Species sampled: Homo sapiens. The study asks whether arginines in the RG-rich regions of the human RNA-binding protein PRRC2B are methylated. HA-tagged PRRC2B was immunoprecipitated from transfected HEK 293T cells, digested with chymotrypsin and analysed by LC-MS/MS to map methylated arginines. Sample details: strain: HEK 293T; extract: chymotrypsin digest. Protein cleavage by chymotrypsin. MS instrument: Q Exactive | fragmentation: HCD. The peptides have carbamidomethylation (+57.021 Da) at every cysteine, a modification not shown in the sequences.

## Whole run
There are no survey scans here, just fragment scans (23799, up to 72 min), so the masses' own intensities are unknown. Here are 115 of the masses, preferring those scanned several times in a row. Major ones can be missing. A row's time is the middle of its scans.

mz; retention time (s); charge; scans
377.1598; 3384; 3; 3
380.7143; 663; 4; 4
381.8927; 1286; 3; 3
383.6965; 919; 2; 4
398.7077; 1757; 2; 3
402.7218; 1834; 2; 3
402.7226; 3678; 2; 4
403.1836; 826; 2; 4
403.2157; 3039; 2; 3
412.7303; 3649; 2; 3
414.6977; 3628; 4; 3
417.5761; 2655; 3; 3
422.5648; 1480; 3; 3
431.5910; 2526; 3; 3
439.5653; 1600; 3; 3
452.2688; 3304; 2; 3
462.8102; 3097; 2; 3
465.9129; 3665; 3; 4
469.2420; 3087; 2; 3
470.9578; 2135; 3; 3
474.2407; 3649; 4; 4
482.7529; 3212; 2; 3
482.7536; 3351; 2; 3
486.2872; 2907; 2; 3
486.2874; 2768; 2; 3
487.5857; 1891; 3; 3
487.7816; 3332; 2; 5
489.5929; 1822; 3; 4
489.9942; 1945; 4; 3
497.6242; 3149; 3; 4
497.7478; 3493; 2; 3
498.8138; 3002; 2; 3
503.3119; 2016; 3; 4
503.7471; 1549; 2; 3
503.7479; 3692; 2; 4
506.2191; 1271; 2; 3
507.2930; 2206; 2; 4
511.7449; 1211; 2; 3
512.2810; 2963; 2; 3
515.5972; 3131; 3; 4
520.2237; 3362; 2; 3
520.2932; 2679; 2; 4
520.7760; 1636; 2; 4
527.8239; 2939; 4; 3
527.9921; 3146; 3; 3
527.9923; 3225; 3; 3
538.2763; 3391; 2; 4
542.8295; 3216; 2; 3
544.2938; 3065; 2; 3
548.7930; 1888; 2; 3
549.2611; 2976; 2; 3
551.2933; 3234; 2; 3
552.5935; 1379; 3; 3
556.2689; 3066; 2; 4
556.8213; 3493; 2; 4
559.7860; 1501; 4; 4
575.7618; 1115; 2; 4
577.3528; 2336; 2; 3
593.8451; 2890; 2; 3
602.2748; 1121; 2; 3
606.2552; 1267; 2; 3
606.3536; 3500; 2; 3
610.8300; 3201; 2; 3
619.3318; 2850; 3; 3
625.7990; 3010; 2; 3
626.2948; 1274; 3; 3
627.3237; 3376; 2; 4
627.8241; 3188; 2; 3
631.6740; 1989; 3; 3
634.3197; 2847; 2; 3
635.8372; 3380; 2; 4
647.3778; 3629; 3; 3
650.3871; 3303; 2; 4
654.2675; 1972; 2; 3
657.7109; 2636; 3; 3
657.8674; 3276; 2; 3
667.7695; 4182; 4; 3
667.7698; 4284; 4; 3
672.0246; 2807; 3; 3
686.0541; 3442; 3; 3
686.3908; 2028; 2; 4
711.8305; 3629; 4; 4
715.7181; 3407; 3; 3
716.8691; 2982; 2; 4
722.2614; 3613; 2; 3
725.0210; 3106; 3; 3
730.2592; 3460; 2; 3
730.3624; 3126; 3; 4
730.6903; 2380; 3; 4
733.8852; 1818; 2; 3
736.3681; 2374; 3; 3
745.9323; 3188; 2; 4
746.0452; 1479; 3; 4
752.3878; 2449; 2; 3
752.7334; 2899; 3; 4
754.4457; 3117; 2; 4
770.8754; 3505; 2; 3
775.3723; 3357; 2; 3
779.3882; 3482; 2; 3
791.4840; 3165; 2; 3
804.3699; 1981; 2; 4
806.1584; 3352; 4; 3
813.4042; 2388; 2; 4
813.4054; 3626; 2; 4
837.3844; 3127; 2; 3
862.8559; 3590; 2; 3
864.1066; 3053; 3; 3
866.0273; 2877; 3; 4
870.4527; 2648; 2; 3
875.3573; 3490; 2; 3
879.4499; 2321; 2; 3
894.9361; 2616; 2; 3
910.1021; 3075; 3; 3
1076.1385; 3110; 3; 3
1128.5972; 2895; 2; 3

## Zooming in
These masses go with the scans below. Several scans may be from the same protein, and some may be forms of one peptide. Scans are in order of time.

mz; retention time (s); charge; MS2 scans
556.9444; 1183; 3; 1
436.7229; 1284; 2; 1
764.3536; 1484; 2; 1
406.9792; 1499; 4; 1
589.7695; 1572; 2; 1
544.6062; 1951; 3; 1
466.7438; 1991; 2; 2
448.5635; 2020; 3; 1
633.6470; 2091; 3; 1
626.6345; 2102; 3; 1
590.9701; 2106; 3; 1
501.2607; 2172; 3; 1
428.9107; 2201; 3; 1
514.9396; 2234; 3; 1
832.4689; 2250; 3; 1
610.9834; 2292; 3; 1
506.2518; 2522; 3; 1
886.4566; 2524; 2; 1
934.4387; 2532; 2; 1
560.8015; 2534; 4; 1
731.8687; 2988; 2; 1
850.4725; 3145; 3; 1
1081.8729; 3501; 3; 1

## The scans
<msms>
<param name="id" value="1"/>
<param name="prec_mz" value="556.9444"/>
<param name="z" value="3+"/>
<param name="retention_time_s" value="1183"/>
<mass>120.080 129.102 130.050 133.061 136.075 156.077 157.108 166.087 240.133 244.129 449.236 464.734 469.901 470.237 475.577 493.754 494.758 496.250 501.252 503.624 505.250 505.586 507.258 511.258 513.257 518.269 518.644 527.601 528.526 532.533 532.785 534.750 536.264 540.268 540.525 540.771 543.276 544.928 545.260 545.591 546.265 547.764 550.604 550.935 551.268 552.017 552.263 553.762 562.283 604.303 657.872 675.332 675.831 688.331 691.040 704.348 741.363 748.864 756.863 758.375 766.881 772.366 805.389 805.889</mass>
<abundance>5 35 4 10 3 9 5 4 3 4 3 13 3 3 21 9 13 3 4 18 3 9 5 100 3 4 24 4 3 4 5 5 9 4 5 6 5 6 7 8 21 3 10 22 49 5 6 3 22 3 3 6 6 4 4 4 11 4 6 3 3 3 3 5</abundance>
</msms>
Possible sequences:
1. RYPEPERPSSRASH (confidence 99%)
From: Protein transport protein Sec16A (SEC16A, O15027)
Fragment annotation: 156.08 is y1, 741.36 is y7, 449.24 is y8²⁺, 562.28 is y10²⁺, 675.33 is y12²⁺, 756.86 is y13²⁺, 546.27 is b4, 772.37 is b6, 464.73 is b7²⁺, 513.26 is b8²⁺, 748.86 is b13-NH3²⁺, 518.27 is a4, 551.27 is prec-NH3³⁺, 470.24 is internal ERPS, 136.08 is imm Y, 675.83 is y12²⁺ isotope

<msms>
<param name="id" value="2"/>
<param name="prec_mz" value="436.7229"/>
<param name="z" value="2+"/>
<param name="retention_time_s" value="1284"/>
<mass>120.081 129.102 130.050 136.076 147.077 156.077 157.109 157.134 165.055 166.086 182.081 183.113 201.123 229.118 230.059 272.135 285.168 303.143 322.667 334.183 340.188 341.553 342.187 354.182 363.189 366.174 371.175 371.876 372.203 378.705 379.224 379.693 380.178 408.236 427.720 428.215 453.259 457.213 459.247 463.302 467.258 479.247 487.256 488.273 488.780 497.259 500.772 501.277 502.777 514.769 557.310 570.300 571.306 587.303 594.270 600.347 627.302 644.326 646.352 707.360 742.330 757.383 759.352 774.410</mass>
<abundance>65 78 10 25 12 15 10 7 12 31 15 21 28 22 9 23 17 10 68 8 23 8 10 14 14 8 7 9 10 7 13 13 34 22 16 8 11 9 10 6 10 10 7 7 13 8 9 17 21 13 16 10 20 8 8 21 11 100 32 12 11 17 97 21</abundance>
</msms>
Possible sequences:
1. LDGQRHF (confidence 99%)
From: Acyl-coenzyme A thioesterase 9, mitochondrial (ACOT9, Q9Y305)
Fragment annotation: 166.09 is y1, 303.14 is y2, 459.25 is y3, 587.30 is y4, 644.33 is y5, 322.67 is y5²⁺, 759.35 is y6, 380.18 is y6²⁺, 229.12 is b2, 570.30 is b5, 707.36 is b6, 354.18 is b6²⁺, 627.30 is y5-NH3, 742.33 is y6-NH3, 371.18 is y6-H2O²⁺, 201.12 is a2, 427.72 is prec-H2O²⁺, 428.22 is prec-NH3²⁺, 285.17 is internal QR, 342.19 is internal GQR, 457.21 is internal DGQR, 479.25 is internal GQRH, 120.08 is imm F

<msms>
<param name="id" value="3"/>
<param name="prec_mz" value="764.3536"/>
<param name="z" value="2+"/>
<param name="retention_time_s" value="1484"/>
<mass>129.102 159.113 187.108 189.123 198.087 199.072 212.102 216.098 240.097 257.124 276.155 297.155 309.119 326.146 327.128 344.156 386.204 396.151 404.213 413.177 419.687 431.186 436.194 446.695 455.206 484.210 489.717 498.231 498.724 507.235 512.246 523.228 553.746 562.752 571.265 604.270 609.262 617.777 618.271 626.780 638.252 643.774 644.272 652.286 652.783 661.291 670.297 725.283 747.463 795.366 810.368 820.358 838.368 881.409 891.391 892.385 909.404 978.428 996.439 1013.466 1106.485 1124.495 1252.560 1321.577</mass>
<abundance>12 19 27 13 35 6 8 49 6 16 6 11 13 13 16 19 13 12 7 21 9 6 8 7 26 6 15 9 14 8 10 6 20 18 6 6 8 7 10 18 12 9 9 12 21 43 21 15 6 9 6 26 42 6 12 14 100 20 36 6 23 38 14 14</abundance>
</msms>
Possible sequences:
1. NPSHSDSLASQQSVA (confidence 99%)
From: Protein transport protein Sec16A (SEC16A, O15027)
Fragment annotation: 189.12 is y2, 276.16 is y3, 404.21 is y4, 212.10 is b2, 436.19 is b4, 523.23 is b5, 638.25 is b6, 725.28 is b7, 838.37 is b8, 419.69 is b8²⁺, 909.40 is b9, 455.21 is b9²⁺, 996.44 is b10, 498.72 is b10²⁺, 1124.50 is b11, 562.75 is b11²⁺, 1252.56 is b12, 626.78 is b12²⁺, 670.30 is b13²⁺, 386.20 is y4-H2O, 820.36 is b8-H2O, 891.39 is b9-H2O, 892.39 is b9-NH3, 446.70 is b9-NH3²⁺, 978.43 is b10-H2O, 489.72 is b10-H2O²⁺, 1106.49 is b11-H2O, 553.75 is b11-H2O²⁺, 617.78 is b12-H2O²⁺, 618.27 is b12-NH3²⁺, 1321.58 is b13-H2O, 661.29 is b13-H2O²⁺, 810.37 is a8, 881.41 is a9, 159.11 is internal SV-CO, 187.11 is internal SV, 198.09 is internal SQ-H2O, 216.10 is internal SQ, 257.12 is internal QQ, 326.15 is internal SQQ-H2O, 344.16 is internal SQQ, 431.19 is internal SQQS

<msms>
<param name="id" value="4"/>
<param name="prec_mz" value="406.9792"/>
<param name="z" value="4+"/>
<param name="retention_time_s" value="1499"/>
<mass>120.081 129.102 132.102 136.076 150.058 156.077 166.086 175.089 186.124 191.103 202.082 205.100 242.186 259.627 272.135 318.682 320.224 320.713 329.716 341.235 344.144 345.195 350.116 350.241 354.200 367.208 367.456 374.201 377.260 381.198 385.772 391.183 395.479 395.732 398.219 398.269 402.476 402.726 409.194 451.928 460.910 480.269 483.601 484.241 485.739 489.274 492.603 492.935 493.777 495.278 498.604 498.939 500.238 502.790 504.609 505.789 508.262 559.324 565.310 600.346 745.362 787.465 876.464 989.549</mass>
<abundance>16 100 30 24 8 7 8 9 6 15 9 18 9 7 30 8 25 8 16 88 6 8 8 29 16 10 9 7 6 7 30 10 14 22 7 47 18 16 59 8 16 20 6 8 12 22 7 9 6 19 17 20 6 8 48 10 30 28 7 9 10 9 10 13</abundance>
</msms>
Possible sequences:
1. RDHVKAMEERKLL (confidence 99%)
From: Acyl-coenzyme A thioesterase 9, mitochondrial (ACOT9, Q9Y305)
Fragment annotation: 132.10 is y1, 329.72 is y5²⁺, 787.47 is y6, 989.55 is y8, 495.28 is y8²⁺, 559.32 is y9²⁺, 451.93 is y11³⁺, 272.14 is b2, 409.19 is b3, 205.10 is b3²⁺, 508.26 is b4, 318.68 is b5²⁺, 354.20 is b6²⁺, 484.24 is b8²⁺, 460.91 is b11³⁺, 498.60 is b12³⁺, 320.71 is y5-H2O²⁺, 600.35 is y10-NH3²⁺, 391.18 is b3-H2O, 345.20 is b6-H2O²⁺, 381.20 is a3, 480.27 is a4, 402.48 is prec-H2O⁴⁺, 402.73 is prec-NH3⁴⁺, 498.94 is b12³⁺ isotope

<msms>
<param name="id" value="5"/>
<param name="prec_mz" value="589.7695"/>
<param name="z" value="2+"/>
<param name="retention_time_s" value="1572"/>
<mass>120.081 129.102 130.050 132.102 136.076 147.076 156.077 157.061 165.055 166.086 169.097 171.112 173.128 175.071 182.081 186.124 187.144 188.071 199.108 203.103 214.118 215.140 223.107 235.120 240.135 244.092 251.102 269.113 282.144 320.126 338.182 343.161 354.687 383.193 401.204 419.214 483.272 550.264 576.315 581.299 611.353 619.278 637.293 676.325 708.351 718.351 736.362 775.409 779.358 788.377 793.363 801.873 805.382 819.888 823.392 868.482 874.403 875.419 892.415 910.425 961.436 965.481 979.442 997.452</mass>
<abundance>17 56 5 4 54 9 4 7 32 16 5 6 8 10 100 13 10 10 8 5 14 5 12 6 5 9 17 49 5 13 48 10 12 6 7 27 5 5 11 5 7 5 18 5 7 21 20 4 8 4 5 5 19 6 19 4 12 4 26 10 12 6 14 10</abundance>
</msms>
Possible sequences:
1. TVHPDSVSSSY (confidence 99%)
From: Protein transport protein Sec16A (SEC16A, O15027)
Fragment annotation: 182.08 is y1, 269.11 is y2, 338.18 is b3, 550.26 is b5, 637.29 is b6, 736.36 is b7, 823.39 is b8, 910.43 is b9, 997.45 is b10, 251.10 is y2-H2O, 619.28 is b6-H2O, 718.35 is b7-H2O, 805.38 is b8-H2O, 892.42 is b9-H2O, 979.44 is b10-H2O, 173.13 is a2, 147.08 is internal SS-CO, 157.06 is internal SS-H2O, 175.07 is internal SS, 235.12 is internal HP, 136.08 is imm Y

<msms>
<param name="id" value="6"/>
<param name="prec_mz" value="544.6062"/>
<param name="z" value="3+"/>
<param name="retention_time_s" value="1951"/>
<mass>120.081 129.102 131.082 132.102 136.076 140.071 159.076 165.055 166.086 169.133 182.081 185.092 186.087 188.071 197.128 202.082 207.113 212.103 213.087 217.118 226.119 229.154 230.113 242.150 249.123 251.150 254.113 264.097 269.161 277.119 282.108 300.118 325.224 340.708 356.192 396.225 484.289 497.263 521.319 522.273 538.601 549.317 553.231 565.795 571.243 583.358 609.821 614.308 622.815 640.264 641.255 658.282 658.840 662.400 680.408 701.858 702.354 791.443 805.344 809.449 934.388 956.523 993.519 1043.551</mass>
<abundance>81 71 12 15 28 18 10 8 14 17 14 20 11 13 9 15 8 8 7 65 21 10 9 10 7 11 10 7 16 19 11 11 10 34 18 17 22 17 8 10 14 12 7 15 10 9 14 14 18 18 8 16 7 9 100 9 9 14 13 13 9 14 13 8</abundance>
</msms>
Possible sequences:
1. QTSANSSFEPVKSHL (confidence 99%)
From: Protein transport protein Sec16A (SEC16A, O15027)
Fragment annotation: 132.10 is y1, 269.16 is y2, 356.19 is y3, 484.29 is y4, 583.36 is y5, 680.41 is y6, 340.71 is y6²⁺, 809.45 is y7, 956.52 is y8, 1043.55 is y9, 522.27 is y9²⁺, 565.80 is y10²⁺, 622.82 is y11²⁺, 701.86 is y13²⁺, 230.11 is b2, 251.15 is y2-H2O, 662.40 is y6-H2O, 791.44 is y7-H2O, 396.23 is y7-H2O²⁺, 614.31 is y11-NH3²⁺, 212.10 is b2-H2O, 213.09 is b2-NH3, 300.12 is b3-NH3, 571.24 is b6-H2O, 658.28 is b7-H2O, 805.34 is b8-H2O, 934.39 is b9-H2O, 538.60 is prec-H2O³⁺, 131.08 is internal SA-CO, 159.08 is internal SA, 169.13 is internal PV-CO, 186.09 is internal AN, 197.13 is internal PV, 202.08 is internal NS, 249.12 is internal FE-CO, 277.12 is internal FE, 325.22 is internal PVK, 549.32 is internal PVKSH, 120.08 is imm F, 702.35 is y13²⁺ isotope

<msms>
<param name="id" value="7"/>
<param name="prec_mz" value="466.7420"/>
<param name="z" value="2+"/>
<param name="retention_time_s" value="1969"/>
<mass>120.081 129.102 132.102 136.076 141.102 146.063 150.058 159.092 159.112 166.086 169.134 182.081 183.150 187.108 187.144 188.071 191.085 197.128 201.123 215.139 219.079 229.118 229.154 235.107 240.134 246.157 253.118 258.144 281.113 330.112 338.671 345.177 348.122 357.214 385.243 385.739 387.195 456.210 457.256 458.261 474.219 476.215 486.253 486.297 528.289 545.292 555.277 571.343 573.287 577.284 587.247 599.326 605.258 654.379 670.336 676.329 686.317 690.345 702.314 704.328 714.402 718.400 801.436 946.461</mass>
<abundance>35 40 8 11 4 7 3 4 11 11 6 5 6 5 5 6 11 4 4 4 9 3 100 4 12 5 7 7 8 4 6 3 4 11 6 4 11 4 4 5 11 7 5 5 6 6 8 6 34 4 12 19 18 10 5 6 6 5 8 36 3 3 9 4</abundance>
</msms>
Possible sequences:
1. MSEKEVPL (confidence 99%)
From: Acyl-coenzyme A thioesterase 9, mitochondrial (ACOT9, Q9Y305)
Fragment annotation: 132.10 is y1, 229.15 is y2, 714.40 is y6, 801.44 is y7, 219.08 is b2, 348.12 is b3, 476.22 is b4, 605.26 is b5, 704.33 is b6, 330.11 is b3-H2O, 587.25 is b5-H2O, 686.32 is b6-H2O, 191.09 is a2, 676.33 is a6, 345.18 is internal SEK, 357.21 is internal KEV, 474.22 is internal SEKE, 486.25 is internal EKEV

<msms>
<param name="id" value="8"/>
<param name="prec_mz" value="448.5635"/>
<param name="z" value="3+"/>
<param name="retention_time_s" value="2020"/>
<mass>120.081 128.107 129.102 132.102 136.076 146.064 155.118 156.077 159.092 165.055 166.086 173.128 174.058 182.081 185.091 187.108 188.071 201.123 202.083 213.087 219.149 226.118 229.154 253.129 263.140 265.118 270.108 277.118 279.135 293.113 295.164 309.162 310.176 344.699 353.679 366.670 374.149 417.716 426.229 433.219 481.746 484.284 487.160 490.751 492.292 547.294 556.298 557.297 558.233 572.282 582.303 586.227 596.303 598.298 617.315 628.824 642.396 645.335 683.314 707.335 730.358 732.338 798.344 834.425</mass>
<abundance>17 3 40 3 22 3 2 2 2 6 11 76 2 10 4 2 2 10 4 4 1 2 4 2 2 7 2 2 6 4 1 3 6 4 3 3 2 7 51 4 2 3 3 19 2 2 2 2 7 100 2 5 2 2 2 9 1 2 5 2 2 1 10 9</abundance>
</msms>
Possible sequences:
1. SLYEPRYRPY (confidence 99%)
From: Protein transport protein Sec16A (SEC16A, O15027)
Fragment annotation: 182.08 is y1, 279.14 is y2, 598.30 is y4, 426.23 is y6²⁺, 490.75 is y7²⁺, 572.28 is y8²⁺, 628.82 is y9²⁺, 201.12 is b2, 834.43 is y6-NH3, 417.72 is y6-NH3²⁺, 481.75 is y7-H2O²⁺, 173.13 is a2, 265.12 is internal YE-CO, 293.11 is internal YE, 136.08 is imm Y

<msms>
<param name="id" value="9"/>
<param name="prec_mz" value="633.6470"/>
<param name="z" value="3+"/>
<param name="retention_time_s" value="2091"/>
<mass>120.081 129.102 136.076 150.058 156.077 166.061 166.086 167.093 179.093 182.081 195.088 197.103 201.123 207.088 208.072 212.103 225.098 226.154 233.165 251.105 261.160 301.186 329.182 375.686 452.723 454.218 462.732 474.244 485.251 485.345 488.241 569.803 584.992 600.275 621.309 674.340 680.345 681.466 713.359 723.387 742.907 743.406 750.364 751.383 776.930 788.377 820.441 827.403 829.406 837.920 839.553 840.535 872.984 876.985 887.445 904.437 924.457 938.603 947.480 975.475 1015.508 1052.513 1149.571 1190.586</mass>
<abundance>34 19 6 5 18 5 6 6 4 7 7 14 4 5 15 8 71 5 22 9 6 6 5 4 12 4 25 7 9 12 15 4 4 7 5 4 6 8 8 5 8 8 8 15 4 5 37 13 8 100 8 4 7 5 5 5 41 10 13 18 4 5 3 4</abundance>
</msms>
Possible sequences:
1. SHPRQSGPGAPNLDRFY (confidence 99%)
From: Protein transport protein Sec16A (SEC16A, O15027)
Fragment annotation: 182.08 is y1, 485.25 is y3, 600.28 is y4, 713.36 is y5, 827.40 is y6, 924.46 is y7, 462.73 is y7²⁺, 1052.51 is y9, 1149.57 is y10, 837.92 is y15²⁺, 225.10 is b2, 750.36 is b7, 375.69 is b7²⁺, 904.44 is b9, 452.72 is b9²⁺, 975.48 is b10, 488.24 is b10²⁺, 454.22 is y7-NH3²⁺, 207.09 is b2-H2O, 829.41 is b8-H2O, 197.10 is a2, 947.48 is a10, 212.10 is internal PN, 120.08 is imm F, 136.08 is imm Y

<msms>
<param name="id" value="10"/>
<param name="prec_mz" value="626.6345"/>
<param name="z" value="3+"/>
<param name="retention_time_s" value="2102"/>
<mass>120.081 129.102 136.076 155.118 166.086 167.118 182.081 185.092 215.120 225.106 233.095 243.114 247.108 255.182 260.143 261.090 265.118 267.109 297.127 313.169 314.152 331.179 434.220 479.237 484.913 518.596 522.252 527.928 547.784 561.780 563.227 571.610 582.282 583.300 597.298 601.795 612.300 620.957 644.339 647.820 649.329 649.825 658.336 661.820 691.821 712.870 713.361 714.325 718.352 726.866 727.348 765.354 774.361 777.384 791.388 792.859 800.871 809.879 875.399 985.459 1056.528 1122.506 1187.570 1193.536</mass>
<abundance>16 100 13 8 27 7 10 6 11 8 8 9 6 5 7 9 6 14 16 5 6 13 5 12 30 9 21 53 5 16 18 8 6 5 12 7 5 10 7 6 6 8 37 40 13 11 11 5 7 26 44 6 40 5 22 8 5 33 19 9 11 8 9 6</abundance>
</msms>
Possible sequences:
1. KMAPSAEERTTIHEMF (confidence 99%)
From: Acyl-coenzyme A thioesterase 9, mitochondrial (ACOT9, Q9Y305)
Fragment annotation: 166.09 is y1, 297.13 is y2, 563.23 is y4, 582.28 is y9²⁺, 774.36 is y13²⁺, 809.88 is y14²⁺, 875.40 is y15²⁺, 260.14 is b2, 331.18 is b3, 601.80 is b11²⁺, 658.34 is b12²⁺, 726.87 is b13²⁺, 791.39 is b14²⁺, 765.35 is y13-H2O²⁺, 800.87 is y14-H2O²⁺, 243.11 is b2-NH3, 313.17 is b3-H2O, 314.15 is b3-NH3, 649.33 is b12-H2O²⁺, 649.83 is b12-NH3²⁺, 718.35 is b13-NH3²⁺, 620.96 is prec-NH3³⁺, 120.08 is imm F

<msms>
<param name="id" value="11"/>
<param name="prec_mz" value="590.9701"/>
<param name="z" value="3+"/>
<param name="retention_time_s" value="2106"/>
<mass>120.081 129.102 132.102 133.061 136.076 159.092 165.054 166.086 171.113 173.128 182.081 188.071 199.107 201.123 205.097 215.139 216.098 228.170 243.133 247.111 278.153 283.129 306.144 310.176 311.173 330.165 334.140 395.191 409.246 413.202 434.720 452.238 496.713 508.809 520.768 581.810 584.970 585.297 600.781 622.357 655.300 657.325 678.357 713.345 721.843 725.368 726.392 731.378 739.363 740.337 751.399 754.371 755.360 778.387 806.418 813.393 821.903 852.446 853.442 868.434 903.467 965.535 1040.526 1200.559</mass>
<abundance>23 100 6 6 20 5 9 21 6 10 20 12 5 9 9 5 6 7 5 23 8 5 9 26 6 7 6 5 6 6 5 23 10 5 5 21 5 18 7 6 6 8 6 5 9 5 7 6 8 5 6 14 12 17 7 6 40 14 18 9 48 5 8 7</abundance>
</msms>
Possible sequences:
1. KSLEICHPQERNIF (confidence 99%)
From: Acyl-coenzyme A thioesterase 9, mitochondrial (ACOT9, Q9Y305)
Fragment annotation: 166.09 is y1, 678.36 is y5, 806.42 is y6, 903.47 is y7, 452.24 is y7²⁺, 1040.53 is y8, 520.77 is y8²⁺, 1200.56 is y9, 600.78 is y9²⁺, 657.33 is y10²⁺, 721.84 is y11²⁺, 778.39 is y12²⁺, 821.90 is y13²⁺, 731.38 is b6, 868.43 is b7, 434.72 is b7²⁺, 813.39 is y13-NH3²⁺, 199.11 is b2-NH3, 584.97 is prec-H2O³⁺, 585.30 is prec-NH3³⁺, 330.17 is internal SLE, 120.08 is imm F

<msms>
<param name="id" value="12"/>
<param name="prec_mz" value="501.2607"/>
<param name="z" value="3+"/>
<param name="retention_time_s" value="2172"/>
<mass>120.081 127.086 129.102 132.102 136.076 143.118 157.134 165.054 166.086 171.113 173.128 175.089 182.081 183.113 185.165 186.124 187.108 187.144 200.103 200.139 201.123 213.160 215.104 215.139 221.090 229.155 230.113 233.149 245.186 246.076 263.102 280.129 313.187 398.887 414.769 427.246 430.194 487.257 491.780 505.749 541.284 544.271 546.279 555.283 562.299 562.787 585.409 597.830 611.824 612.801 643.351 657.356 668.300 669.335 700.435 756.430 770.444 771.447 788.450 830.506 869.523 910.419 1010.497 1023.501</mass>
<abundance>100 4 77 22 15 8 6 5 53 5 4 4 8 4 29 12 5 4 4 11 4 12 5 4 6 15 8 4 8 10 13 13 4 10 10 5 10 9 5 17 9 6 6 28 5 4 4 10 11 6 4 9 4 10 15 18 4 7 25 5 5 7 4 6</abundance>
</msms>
Possible sequences:
1. AKDDTHKVDVINF (confidence 99%)
From: Protein transport protein Sec16A (SEC16A, O15027)
Fragment annotation: 166.09 is y1, 280.13 is y2, 200.14 is b2, 430.19 is b4, 668.30 is b6, 1010.50 is b9, 505.75 is b9²⁺, 555.28 is b10²⁺, 611.82 is b11²⁺, 263.10 is y2-NH3, 183.11 is b2-NH3, 546.28 is b10-H2O²⁺, 120.08 is imm F

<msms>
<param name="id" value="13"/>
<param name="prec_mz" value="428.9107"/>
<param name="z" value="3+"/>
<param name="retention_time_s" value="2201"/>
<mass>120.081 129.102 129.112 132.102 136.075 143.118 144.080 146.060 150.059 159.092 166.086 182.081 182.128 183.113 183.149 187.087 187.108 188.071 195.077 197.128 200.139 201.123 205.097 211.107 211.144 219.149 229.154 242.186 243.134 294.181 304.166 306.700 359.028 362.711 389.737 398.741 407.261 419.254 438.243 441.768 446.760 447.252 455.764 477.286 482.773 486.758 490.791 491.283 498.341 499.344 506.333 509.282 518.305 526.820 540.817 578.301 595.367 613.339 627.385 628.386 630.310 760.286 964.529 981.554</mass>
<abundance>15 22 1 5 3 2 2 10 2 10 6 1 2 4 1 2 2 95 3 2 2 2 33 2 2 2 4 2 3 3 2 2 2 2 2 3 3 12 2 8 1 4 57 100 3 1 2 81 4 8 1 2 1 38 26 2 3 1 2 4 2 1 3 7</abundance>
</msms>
Possible sequences:
1. RSRVLPSNAVW (confidence 99%)
From: Acyl-coenzyme A thioesterase 9, mitochondrial (ACOT9, Q9Y305)
Fragment annotation: 205.10 is y1, 304.17 is y2, 306.70 is b5²⁺, 398.74 is b7²⁺, 455.76 is b8²⁺, 981.55 is b9, 491.28 is b9²⁺, 540.82 is b10²⁺, 187.09 is y1-H2O, 595.37 is b5-NH3, 389.74 is b7-H2O²⁺, 446.76 is b8-H2O²⁺, 447.25 is b8-NH3²⁺, 964.53 is b9-NH3, 482.77 is b9-NH3²⁺, 129.11 is a1, 159.09 is imm W

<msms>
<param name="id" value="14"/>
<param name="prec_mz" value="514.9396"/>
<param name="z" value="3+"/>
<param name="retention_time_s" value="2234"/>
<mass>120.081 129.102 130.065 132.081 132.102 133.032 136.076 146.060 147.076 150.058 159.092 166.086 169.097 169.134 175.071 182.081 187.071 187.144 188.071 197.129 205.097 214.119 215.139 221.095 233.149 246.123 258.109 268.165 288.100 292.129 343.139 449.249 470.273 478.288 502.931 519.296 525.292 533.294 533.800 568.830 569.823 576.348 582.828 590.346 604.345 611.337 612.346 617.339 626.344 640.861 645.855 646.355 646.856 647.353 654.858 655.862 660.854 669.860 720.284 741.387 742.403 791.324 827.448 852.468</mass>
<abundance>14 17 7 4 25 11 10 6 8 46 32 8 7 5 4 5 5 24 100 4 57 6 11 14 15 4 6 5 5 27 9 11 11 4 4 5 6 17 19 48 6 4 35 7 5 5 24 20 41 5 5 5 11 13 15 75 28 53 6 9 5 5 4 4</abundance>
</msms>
Possible sequences:
1. REALVGDRPAVSSW (confidence 99%)
From: Protein transport protein Sec16A (SEC16A, O15027)
Fragment annotation: 205.10 is y1, 292.13 is y2, 470.27 is b4, 741.39 is b7, 449.25 is b8²⁺, 533.29 is b10²⁺, 582.83 is b11²⁺, 626.34 is b12²⁺, 669.86 is b13²⁺, 617.34 is b12-H2O²⁺, 660.85 is b13-H2O²⁺, 268.17 is internal PAV, 159.09 is imm W, 533.80 is b10²⁺ isotope

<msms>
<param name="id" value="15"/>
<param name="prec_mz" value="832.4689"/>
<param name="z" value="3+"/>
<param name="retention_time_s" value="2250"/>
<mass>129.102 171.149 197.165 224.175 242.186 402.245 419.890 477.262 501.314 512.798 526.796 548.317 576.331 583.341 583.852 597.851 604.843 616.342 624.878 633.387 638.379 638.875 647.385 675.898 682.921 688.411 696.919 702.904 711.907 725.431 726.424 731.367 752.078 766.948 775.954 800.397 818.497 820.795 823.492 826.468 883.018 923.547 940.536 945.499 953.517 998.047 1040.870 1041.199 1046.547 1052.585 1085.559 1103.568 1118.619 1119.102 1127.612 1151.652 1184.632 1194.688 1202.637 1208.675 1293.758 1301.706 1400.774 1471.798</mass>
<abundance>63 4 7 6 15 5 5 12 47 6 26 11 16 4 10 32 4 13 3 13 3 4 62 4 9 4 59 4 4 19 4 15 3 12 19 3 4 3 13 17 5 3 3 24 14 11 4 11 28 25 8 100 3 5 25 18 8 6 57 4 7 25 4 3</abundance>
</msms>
Possible sequences: unknown

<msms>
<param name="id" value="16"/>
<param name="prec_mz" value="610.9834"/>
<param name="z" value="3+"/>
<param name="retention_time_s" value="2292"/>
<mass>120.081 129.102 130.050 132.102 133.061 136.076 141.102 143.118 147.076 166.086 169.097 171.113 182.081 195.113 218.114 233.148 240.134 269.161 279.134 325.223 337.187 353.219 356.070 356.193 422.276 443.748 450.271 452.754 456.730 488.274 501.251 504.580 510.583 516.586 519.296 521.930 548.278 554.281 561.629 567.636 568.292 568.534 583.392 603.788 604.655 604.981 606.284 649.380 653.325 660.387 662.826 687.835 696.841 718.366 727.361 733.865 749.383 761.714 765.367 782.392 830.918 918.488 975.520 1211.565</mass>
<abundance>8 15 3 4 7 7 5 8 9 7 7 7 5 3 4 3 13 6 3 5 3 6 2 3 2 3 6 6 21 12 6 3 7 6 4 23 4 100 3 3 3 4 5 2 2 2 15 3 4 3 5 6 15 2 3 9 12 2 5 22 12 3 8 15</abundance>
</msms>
Possible sequences:
1. VAPPAALPSDGRDEVSHL (confidence 99%)
From: Protein transport protein Sec16A (SEC16A, O15027)
Fragment annotation: 132.10 is y1, 269.16 is y2, 356.19 is y3, 456.73 is y8²⁺, 1211.57 is y11, 606.28 is y11²⁺, 662.83 is y12²⁺, 733.87 is y14²⁺, 782.39 is y15²⁺, 521.93 is y15³⁺, 830.92 is y16²⁺, 554.28 is y16³⁺, 171.11 is b2, 143.12 is a2, 604.98 is prec-H2O³⁺, 240.13 is internal PAA, 337.19 is internal APPA, 353.22 is internal PAAL, 450.27 is internal PPAAL

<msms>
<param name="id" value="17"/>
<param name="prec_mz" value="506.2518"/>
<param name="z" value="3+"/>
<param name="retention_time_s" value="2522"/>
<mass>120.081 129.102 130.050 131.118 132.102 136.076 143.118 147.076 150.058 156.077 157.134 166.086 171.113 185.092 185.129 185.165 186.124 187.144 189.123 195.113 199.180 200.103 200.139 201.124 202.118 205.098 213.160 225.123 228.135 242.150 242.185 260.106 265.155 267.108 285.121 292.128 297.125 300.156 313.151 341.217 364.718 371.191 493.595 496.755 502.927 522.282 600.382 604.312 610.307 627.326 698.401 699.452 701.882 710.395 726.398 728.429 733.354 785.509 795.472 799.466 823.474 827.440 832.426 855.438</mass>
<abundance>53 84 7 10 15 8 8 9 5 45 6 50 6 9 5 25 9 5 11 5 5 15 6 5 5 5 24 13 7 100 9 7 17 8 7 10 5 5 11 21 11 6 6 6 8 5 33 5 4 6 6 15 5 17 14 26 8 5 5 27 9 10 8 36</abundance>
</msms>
Possible sequences:
1. VGKTSMEVKMQMF as its M+1 isotope (confidence 85%)
From: Acyl-coenzyme A thioesterase 9, mitochondrial (ACOT9, Q9Y305)
Fragment annotation: 166.09 is y1, 297.13 is y2, 604.31 is b6, 733.35 is b7, 832.43 is b8, 610.31 is b11²⁺, 228.14 is b5-H2O²⁺, 129.10 is a2, 120.08 is imm F

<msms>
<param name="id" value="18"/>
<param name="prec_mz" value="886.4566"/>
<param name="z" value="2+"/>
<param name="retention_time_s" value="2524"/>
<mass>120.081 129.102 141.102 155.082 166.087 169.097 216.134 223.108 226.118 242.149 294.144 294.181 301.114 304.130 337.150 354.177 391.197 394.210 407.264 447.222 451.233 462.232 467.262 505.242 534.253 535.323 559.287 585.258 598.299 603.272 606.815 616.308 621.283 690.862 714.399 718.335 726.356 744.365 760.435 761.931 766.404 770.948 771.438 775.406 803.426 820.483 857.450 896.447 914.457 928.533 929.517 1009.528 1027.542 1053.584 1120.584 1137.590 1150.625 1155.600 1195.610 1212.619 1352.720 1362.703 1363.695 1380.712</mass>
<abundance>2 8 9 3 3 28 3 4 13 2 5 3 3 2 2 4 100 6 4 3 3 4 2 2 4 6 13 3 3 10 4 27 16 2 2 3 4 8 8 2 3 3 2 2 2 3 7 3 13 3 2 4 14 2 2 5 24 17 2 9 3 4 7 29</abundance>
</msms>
Possible sequences:
1. GSSSKSSPPVLQGPAPAGF as its M+1 isotope (confidence 99%)
From: Protein transport protein Sec16A (SEC16A, O15027)
Fragment annotation: 166.09 is y1, 223.11 is y2, 294.14 is y3, 391.20 is y4, 462.23 is y5, 559.29 is y6, 616.31 is y7, 744.37 is y8, 857.45 is y9, 1053.58 is y11, 1150.63 is y12, 447.22 is b5, 534.25 is b6, 621.28 is b7, 718.34 is b8, 914.46 is b10, 1027.54 is b11, 1155.60 is b12, 1212.62 is b13, 606.82 is b13²⁺, 1380.71 is b15, 690.86 is b15²⁺, 301.11 is b4-H2O, 603.27 is b7-H2O, 896.45 is b10-H2O, 1009.53 is b11-H2O, 1137.59 is b12-H2O, 598.30 is b13-NH3²⁺, 1362.70 is b15-H2O, 1363.70 is b15-NH3, 1352.72 is a15, 141.10 is internal PA-CO, 155.08 is internal GP, 169.10 is internal PA, 216.13 is internal SK, 226.12 is internal GPA, 242.15 is internal LQ, 294.18 is internal PPV, 354.18 is internal QGPA, 394.21 is internal PAPAG, 407.26 is internal PPVL, 535.32 is internal PPVLQ, 120.08 is imm F

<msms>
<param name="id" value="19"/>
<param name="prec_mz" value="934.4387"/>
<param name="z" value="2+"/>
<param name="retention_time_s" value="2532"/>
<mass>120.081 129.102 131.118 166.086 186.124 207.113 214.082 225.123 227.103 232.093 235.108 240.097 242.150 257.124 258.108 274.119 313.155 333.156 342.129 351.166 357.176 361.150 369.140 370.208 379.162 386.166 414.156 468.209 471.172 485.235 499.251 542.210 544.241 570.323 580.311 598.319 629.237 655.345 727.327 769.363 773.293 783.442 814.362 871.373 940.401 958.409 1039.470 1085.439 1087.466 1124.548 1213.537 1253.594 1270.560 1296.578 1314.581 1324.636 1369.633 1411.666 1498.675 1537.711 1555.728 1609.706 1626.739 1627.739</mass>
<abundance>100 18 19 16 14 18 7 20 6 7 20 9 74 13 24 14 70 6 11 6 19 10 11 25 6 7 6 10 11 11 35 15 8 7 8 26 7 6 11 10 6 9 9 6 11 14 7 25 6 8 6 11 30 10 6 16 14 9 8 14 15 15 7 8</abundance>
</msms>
Possible sequences:
1. IQQEVGKPEDEASGSFF (confidence 99%)
From: Protein transport protein Sec16A (SEC16A, O15027)
Fragment annotation: 166.09 is y1, 313.16 is y2, 544.24 is y5, 1085.44 is y10, 1213.54 is y11, 1270.56 is y12, 1369.63 is y13, 1498.68 is y14, 1626.74 is y15, 242.15 is b2, 370.21 is b3, 499.25 is b4, 598.32 is b5, 655.35 is b6, 783.44 is b7, 1124.55 is b10, 1253.59 is b11, 1324.64 is b12, 1411.67 is b13, 1555.73 is b15, 1609.71 is y15-NH3, 225.12 is b2-NH3, 580.31 is b5-H2O, 1537.71 is b15-H2O, 769.36 is b15-H2O²⁺, 570.32 is a5, 186.12 is internal GK, 207.11 is internal SF-CO, 214.08 is internal SGS-H2O, 227.10 is internal PE, 232.09 is internal SGS, 235.11 is internal SF, 240.10 is internal QE-H2O, 257.12 is internal QQ, 258.11 is internal QE, 342.13 is internal PED, 357.18 is internal QEV, 379.16 is internal SGSF, 386.17 is internal QQE, 471.17 is internal PEDE, 485.24 is internal QQEV, 542.21 is internal PEDEA, 629.24 is internal PEDEAS, 120.08 is imm F, 1627.74 is y15 isotope

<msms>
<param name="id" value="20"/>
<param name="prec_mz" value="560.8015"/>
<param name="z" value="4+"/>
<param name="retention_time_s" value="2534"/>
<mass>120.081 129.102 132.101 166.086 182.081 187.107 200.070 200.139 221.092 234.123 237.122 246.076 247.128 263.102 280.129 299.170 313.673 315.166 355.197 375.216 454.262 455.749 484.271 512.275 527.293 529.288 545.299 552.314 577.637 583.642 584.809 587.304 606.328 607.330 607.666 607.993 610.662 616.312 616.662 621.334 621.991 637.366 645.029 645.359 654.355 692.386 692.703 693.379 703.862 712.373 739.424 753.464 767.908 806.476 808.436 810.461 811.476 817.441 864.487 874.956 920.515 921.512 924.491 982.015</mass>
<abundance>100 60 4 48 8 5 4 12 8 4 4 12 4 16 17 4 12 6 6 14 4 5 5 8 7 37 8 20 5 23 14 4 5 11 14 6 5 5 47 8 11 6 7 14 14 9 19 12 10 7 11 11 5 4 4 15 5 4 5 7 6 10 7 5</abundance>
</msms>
Against scan 12, the neutral mass is about 738.42 Da heavier. The peaks in common include scan 12's y1 and y2. Moved by the same mass, divided by the ion's charge: that scan's b9²⁺ to 874.96 (b16²⁺ here), b10²⁺ to 924.49 (b17²⁺ here).
Possible sequences:
1. RAFPGPLAKDDTHKVDVINF (confidence 99%)
From: Protein transport protein Sec16A (SEC16A, O15027)
Fragment annotation: 166.09 is y1, 280.13 is y2, 375.22 is b3, 529.29 is b5, 313.67 is b6²⁺, 739.42 is b7, 810.46 is b8, 527.29 is b10²⁺, 584.81 is b11²⁺, 703.86 is b13²⁺, 767.91 is b14²⁺, 512.28 is b14³⁺, 817.44 is b15²⁺, 545.30 is b15³⁺, 874.96 is b16²⁺, 583.64 is b16³⁺, 924.49 is b17²⁺, 616.66 is b17³⁺, 654.36 is b18³⁺, 263.10 is y2-NH3, 808.44 is b15-H2O²⁺, 200.14 is internal AK, 315.17 is internal AKD, 120.08 is imm F

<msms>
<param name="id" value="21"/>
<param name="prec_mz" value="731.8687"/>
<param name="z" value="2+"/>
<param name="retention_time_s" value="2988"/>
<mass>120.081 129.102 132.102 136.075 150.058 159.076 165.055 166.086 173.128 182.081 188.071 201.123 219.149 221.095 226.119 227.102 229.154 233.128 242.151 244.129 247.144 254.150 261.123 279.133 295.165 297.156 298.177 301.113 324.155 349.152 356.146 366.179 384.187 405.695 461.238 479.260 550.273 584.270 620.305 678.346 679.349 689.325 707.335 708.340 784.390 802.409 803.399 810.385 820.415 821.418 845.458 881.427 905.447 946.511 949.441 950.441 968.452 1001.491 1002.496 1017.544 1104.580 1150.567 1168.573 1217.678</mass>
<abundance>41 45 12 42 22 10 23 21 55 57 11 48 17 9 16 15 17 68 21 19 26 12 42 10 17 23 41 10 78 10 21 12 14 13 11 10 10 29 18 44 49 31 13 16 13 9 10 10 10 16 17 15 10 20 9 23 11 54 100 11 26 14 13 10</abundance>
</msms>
Possible sequences:
1. SLPYPPEPGAASLY as its M+1 isotope (confidence 99%)
From: Protein transport protein Sec16A (SEC16A, O15027)
Fragment annotation: 182.08 is y1, 295.17 is y2, 678.35 is y7, 1001.49 is y10, 201.12 is b2, 298.18 is b3, 461.24 is b4, 784.39 is b7, 881.43 is b8, 173.13 is a2, 226.12 is internal PGA, 297.16 is internal PGAA, 324.16 is internal PPE, 384.19 is internal PGAAS, 584.27 is internal PYPPE, 136.08 is imm Y, 679.35 is y7 isotope, 1002.50 is y10 isotope

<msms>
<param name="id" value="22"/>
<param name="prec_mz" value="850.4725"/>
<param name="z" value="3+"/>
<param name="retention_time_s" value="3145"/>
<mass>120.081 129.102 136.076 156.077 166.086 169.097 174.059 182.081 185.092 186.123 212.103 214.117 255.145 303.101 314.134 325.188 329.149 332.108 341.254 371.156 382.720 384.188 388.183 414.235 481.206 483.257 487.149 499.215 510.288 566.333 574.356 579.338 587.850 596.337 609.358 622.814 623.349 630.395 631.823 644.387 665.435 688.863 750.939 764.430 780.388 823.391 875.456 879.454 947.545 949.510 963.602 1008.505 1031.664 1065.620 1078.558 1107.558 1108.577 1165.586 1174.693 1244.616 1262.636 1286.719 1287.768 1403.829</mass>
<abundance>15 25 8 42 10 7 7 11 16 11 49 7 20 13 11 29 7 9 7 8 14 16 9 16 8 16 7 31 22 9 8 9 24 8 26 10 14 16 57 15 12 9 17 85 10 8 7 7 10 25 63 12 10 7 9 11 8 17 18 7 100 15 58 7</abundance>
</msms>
Possible sequences:
1. GPGGQLIKVIPNLPSEGQPALVEVH (confidence 99%)
From: Protein transport protein Sec16A (SEC16A, O15027)
Fragment annotation: 156.08 is y1, 255.15 is y2, 384.19 is y3, 483.26 is y4, 596.34 is y5, 764.43 is y7, 382.72 is y7²⁺, 949.51 is y9, 1078.56 is y10, 1165.59 is y11, 1262.64 is y12, 631.82 is y12²⁺, 212.10 is b3, 623.35 is b7, 963.60 is b10, 1174.69 is b12, 587.85 is b12²⁺, 1287.77 is b13, 644.39 is b13²⁺, 325.19 is y6-H2O²⁺, 875.46 is y8-NH3, 1244.62 is y12-H2O, 622.81 is y12-H2O²⁺, 579.34 is b12-NH3²⁺, 169.10 is internal PA, 185.09 is internal PS, 314.13 is internal PSE, 341.25 is internal IKV, 371.16 is internal PSEG, 499.22 is internal PSEGQ, 510.29 is internal PALVE, 566.33 is internal PGGQLI, 609.36 is internal PALVEV

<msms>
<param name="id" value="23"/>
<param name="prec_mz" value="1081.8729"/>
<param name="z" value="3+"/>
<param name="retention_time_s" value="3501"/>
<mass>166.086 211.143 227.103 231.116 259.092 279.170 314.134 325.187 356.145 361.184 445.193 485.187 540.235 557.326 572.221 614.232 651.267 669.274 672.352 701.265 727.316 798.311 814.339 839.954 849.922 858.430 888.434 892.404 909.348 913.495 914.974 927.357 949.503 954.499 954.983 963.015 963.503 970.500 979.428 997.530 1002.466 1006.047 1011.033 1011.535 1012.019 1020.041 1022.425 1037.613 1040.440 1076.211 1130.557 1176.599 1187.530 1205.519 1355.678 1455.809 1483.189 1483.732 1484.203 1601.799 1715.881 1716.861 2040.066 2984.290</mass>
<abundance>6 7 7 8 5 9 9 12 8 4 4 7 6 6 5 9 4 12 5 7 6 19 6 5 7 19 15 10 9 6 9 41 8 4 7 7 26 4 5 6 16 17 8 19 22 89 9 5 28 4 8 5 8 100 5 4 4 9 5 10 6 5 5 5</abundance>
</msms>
Possible sequences:
1. VMVARDSENKGPAFVNPLIPESPEEEELF (confidence 90%)
From: Acyl-coenzyme A thioesterase 9, mitochondrial (ACOT9, Q9Y305)
Fragment annotation: 166.09 is y1, 279.17 is y2, 892.40 is y7, 979.43 is y8, 1205.52 is y10, 231.12 is b2, 557.33 is b5, 672.35 is b6, 888.43 is b8, 1002.47 is b9, 1130.56 is b10, 1355.68 is b13, 1601.80 is b15, 1715.88 is b16, 858.43 is b16²⁺, 963.50 is b18²⁺, 1020.04 is b19²⁺, 1176.60 is b22²⁺, 1483.19 is b27²⁺, 1187.53 is y10-H2O, 849.92 is b16-NH3²⁺, 954.50 is b18-H2O²⁺, 954.98 is b18-NH3²⁺, 1011.03 is b19-H2O²⁺, 1011.54 is b19-NH3²⁺, 1076.21 is prec-NH3³⁺, 211.14 is internal PL, 227.10 is internal PE, 259.09 is internal EE, 314.13 is internal PES, 325.19 is internal NPL, 356.15 is internal PEE, 361.18 is internal FVN, 485.19 is internal PEEE, 614.23 is internal PEEEE, 669.27 is internal PESPEE, 727.32 is internal PEEEEL

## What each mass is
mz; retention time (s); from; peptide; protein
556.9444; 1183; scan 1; RYPEPERPSSRASH; SEC16A
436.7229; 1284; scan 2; LDGQRHF; ACOT9
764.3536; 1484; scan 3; NPSHSDSLASQQSVA; SEC16A
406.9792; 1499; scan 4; RDHVKAMEERKLL; ACOT9
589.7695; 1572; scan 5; TVHPDSVSSSY; SEC16A
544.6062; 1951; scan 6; QTSANSSFEPVKSHL; SEC16A
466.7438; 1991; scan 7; MSEKEVPL; ACOT9
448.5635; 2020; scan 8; SLYEPRYRPY; SEC16A
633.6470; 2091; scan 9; SHPRQSGPGAPNLDRFY; SEC16A
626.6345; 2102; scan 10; KMAPSAEERTTIHEMF; ACOT9
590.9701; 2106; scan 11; KSLEICHPQERNIF; ACOT9
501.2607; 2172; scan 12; AKDDTHKVDVINF; SEC16A
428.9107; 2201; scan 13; RSRVLPSNAVW; ACOT9
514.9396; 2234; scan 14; REALVGDRPAVSSW; SEC16A
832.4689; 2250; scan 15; unknown; -
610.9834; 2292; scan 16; VAPPAALPSDGRDEVSHL; SEC16A
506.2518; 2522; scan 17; VGKTSMEVKMQMF as its M+1 isotope; ACOT9
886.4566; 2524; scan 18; GSSSKSSPPVLQGPAPAGF as its M+1 isotope; SEC16A
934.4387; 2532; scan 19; IQQEVGKPEDEASGSFF; SEC16A
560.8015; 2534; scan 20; RAFPGPLAKDDTHKVDVINF; SEC16A
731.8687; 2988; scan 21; SLPYPPEPGAASLY as its M+1 isotope; SEC16A
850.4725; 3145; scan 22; GPGGQLIKVIPNLPSEGQPALVEVH; SEC16A
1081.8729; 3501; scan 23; VMVARDSENKGPAFVNPLIPESPEEEELF; ACOT9

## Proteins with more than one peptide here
- Scans 1, 3, 5, 6, 8, 9, 12, 14, 16, 18, 19, 20, 21 and 22: 14 peptides of Protein transport protein Sec16A (SEC16A, O15027). These scans cover residues 68-86, 269-286, 515-525, 547-563, 604-618, 860-873, 1010-1041, 1174-1187, 1193-1202, 1214-1227, 1455-1479 and 1495-1514 of its 2357 residues.
- Scans 2, 4, 7, 10, 11, 13, 17 and 23: 8 peptides of Acyl-coenzyme A thioesterase 9, mitochondrial (ACOT9, Q9Y305). These scans cover residues 55-67, 174-186, 202-230, 250-265, 277-287, 294-307, 396-403 and 416-422 of its 439 residues.